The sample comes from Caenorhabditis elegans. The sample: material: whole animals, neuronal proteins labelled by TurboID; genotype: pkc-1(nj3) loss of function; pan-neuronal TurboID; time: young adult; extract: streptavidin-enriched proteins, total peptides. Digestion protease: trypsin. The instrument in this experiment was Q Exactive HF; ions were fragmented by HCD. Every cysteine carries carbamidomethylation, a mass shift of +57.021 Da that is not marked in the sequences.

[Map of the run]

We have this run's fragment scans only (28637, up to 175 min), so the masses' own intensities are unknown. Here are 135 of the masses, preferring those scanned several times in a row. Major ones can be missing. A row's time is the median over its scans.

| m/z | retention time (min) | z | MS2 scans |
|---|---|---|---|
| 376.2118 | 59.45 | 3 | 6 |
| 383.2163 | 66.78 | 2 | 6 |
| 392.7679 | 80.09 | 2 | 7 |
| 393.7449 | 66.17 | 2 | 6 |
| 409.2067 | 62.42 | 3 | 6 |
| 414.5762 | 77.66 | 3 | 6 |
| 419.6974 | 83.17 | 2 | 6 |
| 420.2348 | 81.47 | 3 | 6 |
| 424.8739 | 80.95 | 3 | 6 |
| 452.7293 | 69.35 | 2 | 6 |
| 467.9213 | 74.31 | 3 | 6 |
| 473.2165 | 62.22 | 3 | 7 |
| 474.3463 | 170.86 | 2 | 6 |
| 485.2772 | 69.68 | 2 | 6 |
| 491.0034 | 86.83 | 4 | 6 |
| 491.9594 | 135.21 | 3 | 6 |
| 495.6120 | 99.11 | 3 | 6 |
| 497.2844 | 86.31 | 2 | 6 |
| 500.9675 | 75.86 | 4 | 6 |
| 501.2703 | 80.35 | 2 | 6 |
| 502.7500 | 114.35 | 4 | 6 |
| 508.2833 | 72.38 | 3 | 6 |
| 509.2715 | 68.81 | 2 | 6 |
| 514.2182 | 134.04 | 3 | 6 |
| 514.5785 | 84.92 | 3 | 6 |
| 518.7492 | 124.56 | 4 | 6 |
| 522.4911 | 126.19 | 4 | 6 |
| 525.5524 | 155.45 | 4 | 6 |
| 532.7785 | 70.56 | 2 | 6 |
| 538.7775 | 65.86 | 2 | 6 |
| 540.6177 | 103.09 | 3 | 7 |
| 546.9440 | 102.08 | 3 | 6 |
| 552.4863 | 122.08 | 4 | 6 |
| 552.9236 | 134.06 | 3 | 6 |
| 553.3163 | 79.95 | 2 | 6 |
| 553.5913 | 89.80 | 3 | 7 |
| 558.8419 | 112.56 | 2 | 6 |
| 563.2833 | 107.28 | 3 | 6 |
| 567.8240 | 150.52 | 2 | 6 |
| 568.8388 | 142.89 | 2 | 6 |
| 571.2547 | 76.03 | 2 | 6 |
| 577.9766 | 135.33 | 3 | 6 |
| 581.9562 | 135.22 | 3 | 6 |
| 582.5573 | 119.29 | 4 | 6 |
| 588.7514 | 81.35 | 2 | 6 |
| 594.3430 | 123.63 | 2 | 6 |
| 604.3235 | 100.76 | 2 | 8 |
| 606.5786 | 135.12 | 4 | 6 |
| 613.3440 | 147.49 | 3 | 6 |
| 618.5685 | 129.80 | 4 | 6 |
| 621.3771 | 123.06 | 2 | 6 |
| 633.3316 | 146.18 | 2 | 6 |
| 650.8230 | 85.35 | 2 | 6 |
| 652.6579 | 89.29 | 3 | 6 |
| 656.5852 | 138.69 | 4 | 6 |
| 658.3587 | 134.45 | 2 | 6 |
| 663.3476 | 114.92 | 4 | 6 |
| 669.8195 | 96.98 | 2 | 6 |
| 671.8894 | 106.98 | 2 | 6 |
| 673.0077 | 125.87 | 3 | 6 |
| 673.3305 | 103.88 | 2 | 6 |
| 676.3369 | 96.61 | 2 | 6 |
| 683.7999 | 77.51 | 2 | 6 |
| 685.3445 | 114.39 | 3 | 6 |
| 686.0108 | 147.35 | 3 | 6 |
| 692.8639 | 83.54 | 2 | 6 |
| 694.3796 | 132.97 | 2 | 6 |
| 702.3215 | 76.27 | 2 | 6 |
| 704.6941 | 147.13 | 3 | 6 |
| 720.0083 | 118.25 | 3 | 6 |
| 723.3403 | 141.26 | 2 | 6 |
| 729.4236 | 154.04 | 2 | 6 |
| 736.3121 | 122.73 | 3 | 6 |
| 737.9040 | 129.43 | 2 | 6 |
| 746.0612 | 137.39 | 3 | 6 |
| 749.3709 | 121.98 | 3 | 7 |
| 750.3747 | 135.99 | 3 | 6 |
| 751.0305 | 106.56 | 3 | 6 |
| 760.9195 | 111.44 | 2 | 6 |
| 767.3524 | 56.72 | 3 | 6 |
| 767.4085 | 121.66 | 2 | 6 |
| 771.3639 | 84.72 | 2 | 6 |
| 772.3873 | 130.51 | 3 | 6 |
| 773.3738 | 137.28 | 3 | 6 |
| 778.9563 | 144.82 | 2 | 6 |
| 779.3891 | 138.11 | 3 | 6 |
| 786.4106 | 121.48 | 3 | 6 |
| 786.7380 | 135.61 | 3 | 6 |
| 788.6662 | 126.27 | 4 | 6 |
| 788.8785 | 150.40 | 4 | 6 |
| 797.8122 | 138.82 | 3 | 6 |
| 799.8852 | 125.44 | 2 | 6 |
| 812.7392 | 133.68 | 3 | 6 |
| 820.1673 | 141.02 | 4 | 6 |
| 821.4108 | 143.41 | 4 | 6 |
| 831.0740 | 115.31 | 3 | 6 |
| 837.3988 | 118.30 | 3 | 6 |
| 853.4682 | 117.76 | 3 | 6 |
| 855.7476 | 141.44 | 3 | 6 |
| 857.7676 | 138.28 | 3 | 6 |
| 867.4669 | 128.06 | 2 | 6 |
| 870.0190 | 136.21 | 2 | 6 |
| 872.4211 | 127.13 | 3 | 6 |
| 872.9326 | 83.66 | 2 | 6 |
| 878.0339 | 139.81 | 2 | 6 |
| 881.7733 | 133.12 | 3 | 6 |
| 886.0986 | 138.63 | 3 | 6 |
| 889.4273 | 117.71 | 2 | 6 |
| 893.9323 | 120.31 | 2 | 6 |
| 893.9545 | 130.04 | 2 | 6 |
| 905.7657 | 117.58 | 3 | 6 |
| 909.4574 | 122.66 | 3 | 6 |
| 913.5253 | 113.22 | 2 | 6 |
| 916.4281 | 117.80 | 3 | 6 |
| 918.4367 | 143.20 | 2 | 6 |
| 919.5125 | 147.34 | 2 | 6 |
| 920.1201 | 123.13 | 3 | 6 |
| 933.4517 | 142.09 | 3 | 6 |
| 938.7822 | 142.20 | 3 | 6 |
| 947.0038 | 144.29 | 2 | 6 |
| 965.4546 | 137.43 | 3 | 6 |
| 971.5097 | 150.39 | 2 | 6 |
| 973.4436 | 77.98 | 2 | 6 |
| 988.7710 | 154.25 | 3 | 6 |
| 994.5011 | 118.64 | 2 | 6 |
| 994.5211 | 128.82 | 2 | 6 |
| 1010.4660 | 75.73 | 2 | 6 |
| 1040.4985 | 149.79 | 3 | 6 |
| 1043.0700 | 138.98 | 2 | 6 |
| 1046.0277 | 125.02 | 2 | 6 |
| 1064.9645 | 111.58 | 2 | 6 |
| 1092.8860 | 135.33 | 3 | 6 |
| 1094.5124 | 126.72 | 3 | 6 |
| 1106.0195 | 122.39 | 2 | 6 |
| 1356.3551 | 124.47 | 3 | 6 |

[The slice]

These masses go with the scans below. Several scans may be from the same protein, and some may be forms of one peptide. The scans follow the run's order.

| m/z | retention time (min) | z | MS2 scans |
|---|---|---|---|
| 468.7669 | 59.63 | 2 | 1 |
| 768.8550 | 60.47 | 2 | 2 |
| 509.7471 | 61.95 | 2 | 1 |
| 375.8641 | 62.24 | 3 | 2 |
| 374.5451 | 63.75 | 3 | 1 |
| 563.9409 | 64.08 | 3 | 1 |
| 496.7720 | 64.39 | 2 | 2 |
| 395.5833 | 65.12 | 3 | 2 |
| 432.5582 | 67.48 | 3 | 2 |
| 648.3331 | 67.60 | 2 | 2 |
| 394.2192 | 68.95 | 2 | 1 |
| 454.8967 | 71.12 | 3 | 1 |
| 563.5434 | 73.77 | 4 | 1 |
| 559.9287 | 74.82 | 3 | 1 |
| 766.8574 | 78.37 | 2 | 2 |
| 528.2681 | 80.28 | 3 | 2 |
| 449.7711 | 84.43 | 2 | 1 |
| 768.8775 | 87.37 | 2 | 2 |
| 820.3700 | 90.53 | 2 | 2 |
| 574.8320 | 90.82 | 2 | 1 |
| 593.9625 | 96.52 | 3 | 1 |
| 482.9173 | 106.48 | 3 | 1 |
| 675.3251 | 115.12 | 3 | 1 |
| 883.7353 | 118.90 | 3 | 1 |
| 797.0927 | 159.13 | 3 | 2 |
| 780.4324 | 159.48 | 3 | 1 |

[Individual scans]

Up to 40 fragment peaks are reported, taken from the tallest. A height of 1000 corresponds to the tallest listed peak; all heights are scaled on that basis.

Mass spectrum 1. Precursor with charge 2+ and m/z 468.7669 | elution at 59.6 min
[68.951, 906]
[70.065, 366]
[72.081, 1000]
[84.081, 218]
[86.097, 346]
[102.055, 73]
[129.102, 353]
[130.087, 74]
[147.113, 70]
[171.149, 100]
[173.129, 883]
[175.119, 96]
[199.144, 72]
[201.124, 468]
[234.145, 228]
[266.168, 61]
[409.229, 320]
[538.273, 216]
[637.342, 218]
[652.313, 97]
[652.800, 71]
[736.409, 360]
Fragment ions: y1+ +R = 175.119, y3+ +PH = 409.229, y4+ +E = 538.273, y5+ +V = 637.342, y6+ +V = 736.409, b2+ +TV = 201.124, a2+ = 173.129, int VV-CO = 171.149, int VV = 199.144, imm(P) = 70.065, imm(V) = 72.081, imm(E) = 102.055
Interpretation: TVVVEPHR (0.99)
Protein: rRNA 2'-O-methyltransferase fibrillarin (fib-1, Q22053)

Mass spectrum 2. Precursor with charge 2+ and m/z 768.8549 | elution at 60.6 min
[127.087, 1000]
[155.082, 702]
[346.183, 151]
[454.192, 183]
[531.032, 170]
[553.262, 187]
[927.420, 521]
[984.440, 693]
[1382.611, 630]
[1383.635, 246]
Fragment ions: y3+ +NGR = 346.183, y10+ = 927.420, y11+ +G = 984.440, y15+ = 1382.611, b2+ +GP = 155.082, b5+ +P[+15.9949]GE = 454.192, b6+ +V = 553.262, a2+ = 127.087
Interpretation: GPP[+15.9949]GEVGPAGPSGDNGR (0.40)
Protein: Nematode cuticle collagen N-terminal domain-containing protein (col-140, Q19813), if the peptide is right

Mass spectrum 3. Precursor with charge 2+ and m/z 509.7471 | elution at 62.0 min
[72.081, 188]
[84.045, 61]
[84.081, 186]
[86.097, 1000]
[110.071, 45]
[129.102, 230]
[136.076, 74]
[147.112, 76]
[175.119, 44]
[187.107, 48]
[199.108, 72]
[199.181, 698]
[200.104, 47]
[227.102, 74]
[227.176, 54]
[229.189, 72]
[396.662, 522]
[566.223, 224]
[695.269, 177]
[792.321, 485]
Fragment ions: y1+ +K = 147.112, y5+ = 566.223, y6+ +E = 695.269, y7+ +P = 792.321, y7++ = 396.662, b2+ +LI = 227.176, y1-H2O+ = 129.102, a2+ = 199.181, int PE-CO = 199.108, int PE = 227.102, imm(E-H2O) = 84.045, imm(K-NH3) = 84.081, imm(L/I) = 86.097
Interpretation: LIPEDSGCK (0.99)
Protein: Protein kinase C-like 2 (pkc-2, P90980)

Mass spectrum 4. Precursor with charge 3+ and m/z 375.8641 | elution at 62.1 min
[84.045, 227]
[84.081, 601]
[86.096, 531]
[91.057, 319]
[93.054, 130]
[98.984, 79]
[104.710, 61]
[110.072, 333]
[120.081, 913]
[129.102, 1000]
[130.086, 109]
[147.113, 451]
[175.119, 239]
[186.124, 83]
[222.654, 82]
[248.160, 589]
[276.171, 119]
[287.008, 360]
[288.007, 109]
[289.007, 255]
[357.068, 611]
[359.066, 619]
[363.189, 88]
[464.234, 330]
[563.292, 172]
Fragment ions: y1+ +K = 147.113, y2+ +T = 248.160, y3+ +D = 363.189, y4+ +T = 464.234, b2+ +FK = 276.171, b5+ +TAD = 563.292, y1-H2O+ = 129.102, y1-NH3+ = 130.086, imm(K-NH3) = 84.081, imm(F) = 120.081
Interpretation: FKTADVTDTK (0.99)
Protein: ATP-dependent RNA helicase cgh-1 (cgh-1, Q95YF3)

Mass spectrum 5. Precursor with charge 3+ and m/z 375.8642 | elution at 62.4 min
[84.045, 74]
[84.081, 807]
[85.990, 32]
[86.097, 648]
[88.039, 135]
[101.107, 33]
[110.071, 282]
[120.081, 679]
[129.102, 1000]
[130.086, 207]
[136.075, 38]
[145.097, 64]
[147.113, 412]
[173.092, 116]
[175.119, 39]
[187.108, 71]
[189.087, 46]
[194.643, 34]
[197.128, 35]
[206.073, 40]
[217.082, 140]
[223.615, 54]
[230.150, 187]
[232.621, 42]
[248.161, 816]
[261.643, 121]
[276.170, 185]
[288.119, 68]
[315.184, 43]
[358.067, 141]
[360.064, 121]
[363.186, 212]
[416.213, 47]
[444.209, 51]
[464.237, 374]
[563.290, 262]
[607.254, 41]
Same precursor as scan 4 and at about the same time. Shared peaks include scan 4's b2+, y1+, y2+, y3+ and y4+.
Fragment ions: y1+ +K = 147.113, y2+ +T = 248.161, y3+ +D = 363.186, y4+ +T = 464.237, y4++ = 232.621, b2+ +FK = 276.170, y1-H2O+ = 129.102, y1-NH3+ = 130.086, y2-H2O+ = 230.150, y3-H2O++ = 173.092, y4-H2O++ = 223.615, precursor++ = 563.290, int TD-CO = 189.087, int TD = 217.082, int TAD = 288.119, int KTAD = 416.213, imm(K-NH3) = 84.081, imm(D) = 88.039, imm(K) = 101.107, imm(F) = 120.081
Interpretation: FKTADVTDTK (0.99)
Protein: ATP-dependent RNA helicase cgh-1 (cgh-1, Q95YF3)

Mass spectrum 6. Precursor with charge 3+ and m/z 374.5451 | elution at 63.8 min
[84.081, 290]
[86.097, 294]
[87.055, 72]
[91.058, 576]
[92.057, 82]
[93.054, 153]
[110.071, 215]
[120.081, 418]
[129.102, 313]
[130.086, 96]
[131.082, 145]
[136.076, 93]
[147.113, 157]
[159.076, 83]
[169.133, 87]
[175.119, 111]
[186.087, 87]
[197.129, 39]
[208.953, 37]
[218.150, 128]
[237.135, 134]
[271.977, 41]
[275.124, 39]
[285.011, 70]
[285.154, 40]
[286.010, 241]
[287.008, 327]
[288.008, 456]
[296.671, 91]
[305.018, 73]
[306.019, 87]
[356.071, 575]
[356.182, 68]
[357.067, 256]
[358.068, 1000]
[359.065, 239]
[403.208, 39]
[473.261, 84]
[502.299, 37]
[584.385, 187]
Fragment ions: y1+ +K = 147.113, y2+ +A = 218.150, y5+ +ANV = 502.299, b2+ +VH = 237.135, b4+ +HV = 473.261, b7++ +FAN = 403.208, y1-H2O+ = 129.102, y1-NH3+ = 130.086, b3-H2O+ = 356.182, imm(K-NH3) = 84.081, imm(N) = 87.055, imm(H) = 110.071, imm(F) = 120.081
Interpretation: VHHVFANVAK (0.99)
Protein: 2-methoxy-6-polyprenyl-1,4-benzoquinol methylase, mitochondrial (coq-5, P34666)

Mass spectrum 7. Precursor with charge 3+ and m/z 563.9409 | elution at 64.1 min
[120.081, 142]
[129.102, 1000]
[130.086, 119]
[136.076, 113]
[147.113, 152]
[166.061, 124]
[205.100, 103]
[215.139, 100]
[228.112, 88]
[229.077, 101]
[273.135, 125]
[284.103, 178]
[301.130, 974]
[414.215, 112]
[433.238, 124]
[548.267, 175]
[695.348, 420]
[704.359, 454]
Fragment ions: y1+ +K = 147.113, y5+ = 433.238, y6+ +D = 548.267, y8+ +GV = 704.359, y14++ = 695.348, b2+ +YH = 301.130, b3+ +L = 414.215, y1-H2O+ = 129.102, y1-NH3+ = 130.086, a2+ = 273.135, imm(Y) = 136.076
Interpretation: YHLEEEGKGVDASGAK (0.90)
Protein: Probable phosphoglycerate kinase (pgk-1, P91427)

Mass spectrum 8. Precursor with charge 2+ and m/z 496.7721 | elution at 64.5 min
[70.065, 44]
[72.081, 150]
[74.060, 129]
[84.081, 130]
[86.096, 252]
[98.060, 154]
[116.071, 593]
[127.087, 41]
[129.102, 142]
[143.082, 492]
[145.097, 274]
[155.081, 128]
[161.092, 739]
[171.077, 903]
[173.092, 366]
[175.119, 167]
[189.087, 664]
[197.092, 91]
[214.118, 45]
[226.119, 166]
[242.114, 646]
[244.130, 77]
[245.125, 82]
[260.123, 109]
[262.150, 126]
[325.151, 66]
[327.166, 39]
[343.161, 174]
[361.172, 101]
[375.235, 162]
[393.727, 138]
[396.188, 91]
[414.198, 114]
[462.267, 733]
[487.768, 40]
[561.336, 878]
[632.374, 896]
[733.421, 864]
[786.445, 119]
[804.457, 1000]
Fragment ions: no ion series assigned
Interpretation: no peptide assigned

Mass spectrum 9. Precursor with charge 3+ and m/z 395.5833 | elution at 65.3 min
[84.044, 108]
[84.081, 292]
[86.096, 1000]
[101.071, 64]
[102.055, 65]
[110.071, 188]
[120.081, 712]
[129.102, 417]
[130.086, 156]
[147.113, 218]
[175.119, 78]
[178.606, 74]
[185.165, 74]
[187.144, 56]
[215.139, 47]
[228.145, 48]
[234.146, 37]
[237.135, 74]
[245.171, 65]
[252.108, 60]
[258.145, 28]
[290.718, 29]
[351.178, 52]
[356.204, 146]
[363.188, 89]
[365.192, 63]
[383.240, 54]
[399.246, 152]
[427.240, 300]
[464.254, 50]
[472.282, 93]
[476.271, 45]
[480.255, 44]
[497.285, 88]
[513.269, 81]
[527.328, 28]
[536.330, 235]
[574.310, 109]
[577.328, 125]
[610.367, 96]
Fragment ions: y1+ +K = 147.113, y3+ +SE = 363.188, y4+ +L = 476.271, y8++ = 472.282, y9++ +K = 536.330, y1-H2O+ = 129.102, y1-NH3+ = 130.086, y2-H2O+ = 258.145, y9-H2O++ = 527.328, imm(E-H2O) = 84.044, imm(K-NH3) = 84.081, imm(L/I) = 86.096, imm(E) = 102.055
Interpretation: LKRPLTLSEK (0.99)
Protein: Probable aconitate hydratase, mitochondrial (aco-2, P34455)
Probably mixed in: RAQAFLNHVK [z=3] - b2+ = 228.145, b3+ = 356.204, y3+ = 383.240, b4+ = 427.240, y4+ = 497.285, b5+ = 574.310, y5+ = 610.367

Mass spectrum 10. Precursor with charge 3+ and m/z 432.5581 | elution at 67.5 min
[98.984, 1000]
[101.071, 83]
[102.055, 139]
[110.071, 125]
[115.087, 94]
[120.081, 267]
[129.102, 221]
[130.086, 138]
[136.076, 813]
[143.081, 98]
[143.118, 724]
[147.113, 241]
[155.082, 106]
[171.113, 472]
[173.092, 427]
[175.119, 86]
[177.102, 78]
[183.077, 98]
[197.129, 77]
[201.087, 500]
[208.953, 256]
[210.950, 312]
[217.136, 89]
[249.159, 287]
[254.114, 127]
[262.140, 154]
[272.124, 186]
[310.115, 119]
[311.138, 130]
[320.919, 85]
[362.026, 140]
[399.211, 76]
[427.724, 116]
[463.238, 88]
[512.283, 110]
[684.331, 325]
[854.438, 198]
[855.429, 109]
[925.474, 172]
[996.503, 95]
Fragment ions: y1+ +K = 147.113, y2+ +D = 262.140, y4+ +HI = 512.283, y6+ +GD = 684.331, y7++ +L = 399.211, y8+ +G = 854.438, y8++ = 427.724, y9+ +A = 925.474, y9++ = 463.238, y10+ +A = 996.503, b2+ +VA = 171.113, y1-H2O+ = 129.102, y1-NH3+ = 130.086, a2+ = 143.118, int AEA-H2O = 254.114, int AEA = 272.124, int GDH = 310.115, imm(E) = 102.055, imm(H) = 110.071
Interpretation: VAEAAGLGDHIDK (0.99)
Protein: Nascent polypeptide-associated complex subunit alpha (icd-2, Q86S66)

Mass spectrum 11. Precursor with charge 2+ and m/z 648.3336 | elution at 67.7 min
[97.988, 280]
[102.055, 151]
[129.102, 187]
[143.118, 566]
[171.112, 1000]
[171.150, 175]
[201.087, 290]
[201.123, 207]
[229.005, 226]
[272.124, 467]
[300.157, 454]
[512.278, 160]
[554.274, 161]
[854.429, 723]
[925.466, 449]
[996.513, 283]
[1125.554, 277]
Same neutral mass as scan 10, at another charge and at about the same time. Recurring here: scan 10's b2+, y4+, y8+, y9+ and y10+.
Fragment ions: y4+ = 512.278, y8+ = 854.429, y9+ +A = 925.466, y10+ +A = 996.513, y11+ +E = 1125.554, b2+ +VA = 171.112, b3+ +E = 300.157, y1-H2O+ = 129.102, y11-H2O++ = 554.274, a2+ = 143.118, int AE = 201.087, int AEA = 272.124, imm(E) = 102.055
Interpretation: VAEAAGLGDHIDK (0.90)
Protein: Nascent polypeptide-associated complex subunit alpha (icd-2, Q86S66)

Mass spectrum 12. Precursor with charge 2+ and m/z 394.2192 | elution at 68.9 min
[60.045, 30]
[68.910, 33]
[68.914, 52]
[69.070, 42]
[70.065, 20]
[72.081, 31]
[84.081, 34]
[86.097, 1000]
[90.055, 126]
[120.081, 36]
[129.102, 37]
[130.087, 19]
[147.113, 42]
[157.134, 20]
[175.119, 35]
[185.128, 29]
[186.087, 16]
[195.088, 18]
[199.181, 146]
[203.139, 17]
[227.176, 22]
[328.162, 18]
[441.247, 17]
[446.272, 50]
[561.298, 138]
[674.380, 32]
Fragment ions: y1+ +A = 90.055, y2+ +I = 203.139, b2+ +IA = 185.128, b5+ +ANA = 441.247, a2+ = 157.134, int AN = 186.087, int AANA = 328.162, imm(S) = 60.045, imm(L/I) = 86.097
Interpretation: IAANAGSIA (0.98)
Protein: Large ribosomal subunit protein uL14 (rpl-23, P48158)

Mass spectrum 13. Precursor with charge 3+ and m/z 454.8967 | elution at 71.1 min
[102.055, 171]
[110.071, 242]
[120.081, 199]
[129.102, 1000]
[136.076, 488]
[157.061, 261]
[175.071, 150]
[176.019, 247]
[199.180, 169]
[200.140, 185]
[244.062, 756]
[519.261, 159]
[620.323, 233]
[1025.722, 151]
Fragment ions: b2++ +KK = 129.102, imm(E) = 102.055
Interpretation: KKNAQSGCVENK (0.40)
Protein: Sex determination and dosage compensation protein sdc-2 (sdc-2, G5EBL3), if the peptide is right

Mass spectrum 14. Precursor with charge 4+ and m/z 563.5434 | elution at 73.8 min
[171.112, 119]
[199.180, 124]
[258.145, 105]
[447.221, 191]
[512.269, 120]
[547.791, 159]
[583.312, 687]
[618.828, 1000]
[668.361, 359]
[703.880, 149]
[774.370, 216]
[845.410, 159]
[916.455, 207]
Fragment ions: y4+ = 447.221, y7+ +AQQ = 774.370, y8+ +A = 845.410, y9+ +A = 916.455, b11++ = 512.269, b12++ +A = 547.791, b13++ +A = 583.312, b14++ +A = 618.828, b15++ +V = 668.361, b16++ +A = 703.880, y2-NH3+ = 258.145, int AV = 171.112
Interpretation: KREPAGGNAAAAAAVAAAQQGDQK (0.90)
Protein: ARID domain-containing protein (let-526, J7SA49)

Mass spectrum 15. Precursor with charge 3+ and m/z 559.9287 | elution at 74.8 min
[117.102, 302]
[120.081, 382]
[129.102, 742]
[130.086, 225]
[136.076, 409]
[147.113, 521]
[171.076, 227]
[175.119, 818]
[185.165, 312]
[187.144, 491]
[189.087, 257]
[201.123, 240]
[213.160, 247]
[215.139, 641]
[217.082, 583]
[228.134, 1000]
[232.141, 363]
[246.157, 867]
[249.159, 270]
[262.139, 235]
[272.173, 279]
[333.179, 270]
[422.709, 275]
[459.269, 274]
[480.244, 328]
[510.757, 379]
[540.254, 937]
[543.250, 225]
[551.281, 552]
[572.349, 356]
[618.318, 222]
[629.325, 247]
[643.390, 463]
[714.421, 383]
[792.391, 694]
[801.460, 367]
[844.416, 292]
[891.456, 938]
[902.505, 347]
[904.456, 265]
Fragment ions: y1+ +K = 147.113, y2+ +D = 262.139, y3+ +A = 333.179, y4+ +F = 480.244, y5+ +A = 551.281, y1-H2O+ = 129.102, y1-NH3+ = 130.086, b5-H2O+ = 540.254, imm(F) = 120.081
Interpretation: ETGRNPEDEVAFADK (0.90)
Protein: ARID domain-containing protein (let-526, J7SA49)

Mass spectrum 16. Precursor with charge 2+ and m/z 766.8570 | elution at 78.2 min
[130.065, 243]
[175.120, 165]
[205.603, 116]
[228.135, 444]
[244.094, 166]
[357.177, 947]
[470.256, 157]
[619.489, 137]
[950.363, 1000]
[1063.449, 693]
Fragment ions: y1+ +R = 175.120, y8+ = 950.363, y9+ +I = 1063.449, b2+ +IN = 228.135, b3+ +E = 357.177, b4+ +L = 470.256, int NE = 244.094
Interpretation: INELIGSEEDEER (0.90)
Protein: Mitochondrial import receptor subunit tomm-70 (tomm-70, Q02335)

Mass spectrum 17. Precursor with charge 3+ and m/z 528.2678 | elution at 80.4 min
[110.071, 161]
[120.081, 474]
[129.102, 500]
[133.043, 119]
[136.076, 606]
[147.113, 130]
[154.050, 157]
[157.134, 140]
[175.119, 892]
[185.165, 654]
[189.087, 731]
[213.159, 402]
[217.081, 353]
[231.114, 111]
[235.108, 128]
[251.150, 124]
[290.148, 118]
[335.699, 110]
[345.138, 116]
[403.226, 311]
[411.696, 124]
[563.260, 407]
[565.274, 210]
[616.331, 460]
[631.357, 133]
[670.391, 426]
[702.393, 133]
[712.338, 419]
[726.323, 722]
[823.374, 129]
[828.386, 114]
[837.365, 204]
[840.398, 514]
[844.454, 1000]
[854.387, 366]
Fragment ions: y1+ +R = 175.119, y2+ +D = 290.148, y3+ +I = 403.226, y4+ +C = 563.260, y5+ +Y = 726.323, y6+ +Q = 854.387, b6+ = 616.331, y6-NH3+ = 837.365, imm(C(cam)) = 133.043, imm(Y) = 136.076
Interpretation: LKDSTAIQYCIDR (0.99)
Protein: Bifunctional glyoxylate cycle protein (icl-1, Q10663)

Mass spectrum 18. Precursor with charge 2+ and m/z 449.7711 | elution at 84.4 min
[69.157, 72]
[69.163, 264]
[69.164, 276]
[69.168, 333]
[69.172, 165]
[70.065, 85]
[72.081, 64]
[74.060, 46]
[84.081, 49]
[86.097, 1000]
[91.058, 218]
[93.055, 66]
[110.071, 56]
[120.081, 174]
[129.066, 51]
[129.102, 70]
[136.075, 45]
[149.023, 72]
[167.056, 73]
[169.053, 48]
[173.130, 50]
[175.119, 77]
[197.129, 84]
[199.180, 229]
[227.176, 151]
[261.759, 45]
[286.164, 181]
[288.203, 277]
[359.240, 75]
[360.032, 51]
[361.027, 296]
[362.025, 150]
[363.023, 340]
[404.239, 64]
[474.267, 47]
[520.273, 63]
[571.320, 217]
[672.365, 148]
Fragment ions: y1+ +R = 175.119, y2+ +L = 288.203, y3+ +A = 359.240, y4+ +D = 474.267, y5+ +P = 571.320, y5++ = 286.164, y6+ +T = 672.365, b2+ +IL = 227.176, a2+ = 199.180, imm(P) = 70.065, imm(T) = 74.060, imm(L/I) = 86.097
Interpretation: ILTPDALR (0.99)
Protein: Bifunctional glyoxylate cycle protein (icl-1, Q10663)

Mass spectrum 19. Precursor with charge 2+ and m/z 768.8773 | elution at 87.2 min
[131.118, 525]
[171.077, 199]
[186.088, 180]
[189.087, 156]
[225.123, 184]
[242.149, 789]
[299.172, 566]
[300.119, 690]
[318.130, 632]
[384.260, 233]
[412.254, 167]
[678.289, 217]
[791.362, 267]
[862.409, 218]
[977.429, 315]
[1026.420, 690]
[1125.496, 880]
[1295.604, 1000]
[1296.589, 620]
Fragment ions: y8+ = 1026.420, y9+ +V = 1125.496, y11+ +GL = 1295.604, b2+ +IQ = 242.149, b3+ +G = 299.172, b4+ +L = 412.254, b2-NH3+ = 225.123, a4+ = 384.260, int QG = 186.088
Interpretation: IQGLVEEGCNVYR (0.90)
Protein: cathepsin X (cpz-2, P92005)

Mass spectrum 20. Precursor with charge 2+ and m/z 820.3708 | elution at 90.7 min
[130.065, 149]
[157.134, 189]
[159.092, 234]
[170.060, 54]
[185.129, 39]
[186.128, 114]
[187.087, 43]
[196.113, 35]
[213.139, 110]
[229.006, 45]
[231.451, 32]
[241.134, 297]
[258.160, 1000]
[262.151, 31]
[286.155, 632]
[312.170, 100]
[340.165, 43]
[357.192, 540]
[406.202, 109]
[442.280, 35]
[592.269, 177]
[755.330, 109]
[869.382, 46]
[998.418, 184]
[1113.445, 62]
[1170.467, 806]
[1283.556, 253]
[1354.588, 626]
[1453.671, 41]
Fragment ions: y2+ +SR = 262.151, y4+ +GS = 406.202, y6+ +GE = 592.269, y7+ +Y = 755.330, y8+ +N = 869.382, y9+ +E = 998.418, y10+ +D = 1113.445, y11+ +G = 1170.467, y12+ +I = 1283.556, y13+ +A = 1354.588, b2+ +WV = 286.155, b3+ +A = 357.192, a2+ = 258.160, int AI-CO = 157.134, int AI = 185.129, imm(W) = 159.092
Interpretation: WVAIGDENYGEGSSR (0.99)
Protein: Probable aconitate hydratase, mitochondrial (aco-2, P34455)

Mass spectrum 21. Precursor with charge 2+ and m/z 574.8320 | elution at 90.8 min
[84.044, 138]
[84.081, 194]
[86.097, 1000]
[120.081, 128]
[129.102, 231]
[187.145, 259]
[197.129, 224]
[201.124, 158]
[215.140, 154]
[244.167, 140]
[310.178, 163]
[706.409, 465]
Fragment ions: y2+ +YK = 310.178, y6+ = 706.409, b2+ +LT = 215.140, y1-H2O+ = 129.102, b2-H2O+ = 197.129, a2+ = 187.145, imm(E-H2O) = 84.044, imm(K-NH3) = 84.081, imm(L/I) = 86.097
Interpretation: LTEVPSVIYK (0.90)
Protein: Leucine-rich repeat protein soc-2 (soc-2, Q22875)

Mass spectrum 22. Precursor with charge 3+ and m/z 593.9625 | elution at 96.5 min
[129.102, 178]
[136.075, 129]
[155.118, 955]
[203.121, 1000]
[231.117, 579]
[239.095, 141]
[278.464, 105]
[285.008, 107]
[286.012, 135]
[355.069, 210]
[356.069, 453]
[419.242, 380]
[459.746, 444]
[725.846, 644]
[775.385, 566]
Fragment ions: y3+ +IMR = 419.242, y7++ = 459.746, y13++ = 725.846, y14++ +V = 775.385, b2+ +VM = 231.117, a2+ = 203.121
Interpretation: VMVTTGGTDLRDDIMR (0.90)
Protein: ATP-dependent RNA helicase cgh-1 (cgh-1, Q95YF3)

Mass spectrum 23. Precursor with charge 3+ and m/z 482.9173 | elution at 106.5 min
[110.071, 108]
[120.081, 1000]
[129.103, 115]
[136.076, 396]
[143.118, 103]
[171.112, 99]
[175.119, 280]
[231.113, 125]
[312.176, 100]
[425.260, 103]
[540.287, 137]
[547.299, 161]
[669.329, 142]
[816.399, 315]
Fragment ions: y1+ +R = 175.119, y2+ +H = 312.176, y3+ +I = 425.260, y4+ +D = 540.287, y5+ +E = 669.329, y6+ +F = 816.399, a2+ = 171.112, imm(H) = 110.071, imm(F) = 120.081, imm(Y) = 136.076
Interpretation: TPYGIVFEDIHR (0.99)
Protein: Peptidase M16 N-terminal domain-containing protein (ucr-2.3, Q9TZ33)

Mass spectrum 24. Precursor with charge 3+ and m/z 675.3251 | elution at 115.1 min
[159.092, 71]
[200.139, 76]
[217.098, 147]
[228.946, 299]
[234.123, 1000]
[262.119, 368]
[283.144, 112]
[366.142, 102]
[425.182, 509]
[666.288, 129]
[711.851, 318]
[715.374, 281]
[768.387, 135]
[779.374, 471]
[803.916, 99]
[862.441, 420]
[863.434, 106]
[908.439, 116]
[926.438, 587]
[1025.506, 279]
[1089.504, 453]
Fragment ions: no ion series assigned
Interpretation: unassigned
A peptide near this m/z would explain some peaks: NFYFLEM[+15.9949]NTR [z=2] - b2+ = 262.119, b3+ = 425.182, y5+ = 666.288, y6+ = 779.374, y7+ = 926.438, y8+ = 1089.504

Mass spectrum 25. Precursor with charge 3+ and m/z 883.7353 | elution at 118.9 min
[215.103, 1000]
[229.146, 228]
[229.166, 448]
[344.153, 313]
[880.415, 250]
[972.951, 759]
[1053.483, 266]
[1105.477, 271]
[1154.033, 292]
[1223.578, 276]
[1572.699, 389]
Fragment ions: y8+ = 1053.483, y10+ +GL = 1223.578, y13+ +SDF = 1572.699, y17++ = 972.951, b2+ +VD = 215.103
Interpretation: VDEPTYADSVSDFGLDFETEREK (0.60)
Protein: Calpain clp-4 (clp-4, Q8IAA9), if the peptide is right

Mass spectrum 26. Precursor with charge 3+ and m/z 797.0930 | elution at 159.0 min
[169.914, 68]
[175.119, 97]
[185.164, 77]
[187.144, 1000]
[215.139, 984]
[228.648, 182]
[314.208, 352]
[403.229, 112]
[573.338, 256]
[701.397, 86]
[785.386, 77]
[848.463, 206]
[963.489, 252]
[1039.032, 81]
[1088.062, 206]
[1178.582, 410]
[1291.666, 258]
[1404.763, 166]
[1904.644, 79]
Fragment ions: y1+ +R = 175.119, y3+ +LD = 403.229, y5+ +GI = 573.338, y6+ +Q = 701.397, y7+ +F = 848.463, y8+ +D = 963.489, y10+ +SQ = 1178.582, y11+ +L = 1291.666, y12+ +L = 1404.763, y19++ = 1088.062, b2+ +TL = 215.139, b3+ +V = 314.208, a2+ = 187.144
Interpretation: TLVLDEADKLLSQDFQGILDR (0.99)
Protein: ATP-dependent RNA helicase cgh-1 (cgh-1, Q95YF3)

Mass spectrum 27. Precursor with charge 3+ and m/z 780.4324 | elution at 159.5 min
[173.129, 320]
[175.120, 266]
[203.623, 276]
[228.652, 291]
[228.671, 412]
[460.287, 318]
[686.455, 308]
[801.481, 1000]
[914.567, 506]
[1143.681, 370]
Fragment ions: y1+ +R = 175.120, y4+ +TAI = 460.287, y6+ +IL = 686.455, y7+ +D = 801.481, y8+ +L = 914.567, y10+ +TQ = 1143.681, a2+ = 173.129
Interpretation: SLESVNPLENLTQLDILTAIR (0.90)
Protein: Dynamin-1-like protein drp-1 (drp-1, Q8WQC9)

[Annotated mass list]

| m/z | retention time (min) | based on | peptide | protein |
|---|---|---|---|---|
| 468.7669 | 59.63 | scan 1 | TVVVEPHR | fib-1 |
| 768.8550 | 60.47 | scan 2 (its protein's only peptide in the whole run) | GPP[+15.9949]GEVGPAGPSGDNGR (only a guess) | col-140, if the peptide is right (rests on one peptide) |
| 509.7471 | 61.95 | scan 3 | LIPEDSGCK | pkc-2 |
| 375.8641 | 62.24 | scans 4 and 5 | FKTADVTDTK | cgh-1 |
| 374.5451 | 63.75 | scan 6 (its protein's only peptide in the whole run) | VHHVFANVAK | coq-5 (rests on one peptide) |
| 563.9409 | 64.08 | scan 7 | YHLEEEGKGVDASGAK | pgk-1 |
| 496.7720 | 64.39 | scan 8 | unknown | - |
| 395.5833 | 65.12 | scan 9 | LKRPLTLSEK | aco-2 |
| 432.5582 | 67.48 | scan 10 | VAEAAGLGDHIDK | icd-2 |
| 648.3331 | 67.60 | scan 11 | VAEAAGLGDHIDK | icd-2 |
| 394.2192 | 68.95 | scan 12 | IAANAGSIA | rpl-23 |
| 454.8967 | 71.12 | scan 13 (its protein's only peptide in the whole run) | KKNAQSGCVENK (only a guess) | sdc-2, if the peptide is right (rests on one peptide) |
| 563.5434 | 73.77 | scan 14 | KREPAGGNAAAAAAVAAAQQGDQK | let-526 |
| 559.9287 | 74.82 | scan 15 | ETGRNPEDEVAFADK | let-526 |
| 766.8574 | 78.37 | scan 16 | INELIGSEEDEER | tomm-70 |
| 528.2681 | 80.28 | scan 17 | LKDSTAIQYCIDR | icl-1 |
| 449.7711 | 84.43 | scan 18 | ILTPDALR | icl-1 |
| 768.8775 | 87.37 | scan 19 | IQGLVEEGCNVYR | cpz-2 |
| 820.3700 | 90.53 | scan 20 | WVAIGDENYGEGSSR | aco-2 |
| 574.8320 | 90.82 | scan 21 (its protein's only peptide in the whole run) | LTEVPSVIYK | soc-2 (rests on one peptide) |
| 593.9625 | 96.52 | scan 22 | VMVTTGGTDLRDDIMR | cgh-1 |
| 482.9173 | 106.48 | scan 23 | TPYGIVFEDIHR | ucr-2.3 |
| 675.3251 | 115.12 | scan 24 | unknown | - |
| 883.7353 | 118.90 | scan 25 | VDEPTYADSVSDFGLDFETEREK (uncertain) | clp-4, if the peptide is right |
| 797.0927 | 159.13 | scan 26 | TLVLDEADKLLSQDFQGILDR | cgh-1 |
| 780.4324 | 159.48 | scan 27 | SLESVNPLENLTQLDILTAIR | drp-1 |

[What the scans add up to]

- Scans 4, 5, 22 and 26: 3 peptides of ATP-dependent RNA helicase cgh-1 (cgh-1, Q95YF3). These scans cover residues 32-41, 142-157 and 188-208 of its 430 residues.
- Scans 9 and 20: 2 peptides of Probable aconitate hydratase, mitochondrial (aco-2, P34455). These scans cover residues 56-65 and 651-665 of its 777 residues.
- Scans 14 and 15: 2 peptides of ARID domain-containing protein (let-526, J7SA49). These scans cover residues 435-449 and 455-478 of its 1768 residues.
- Scans 17 and 18: 2 peptides of Bifunctional glyoxylate cycle protein (icl-1, Q10663). These scans cover residues 262-274 and 456-463 of its 968 residues.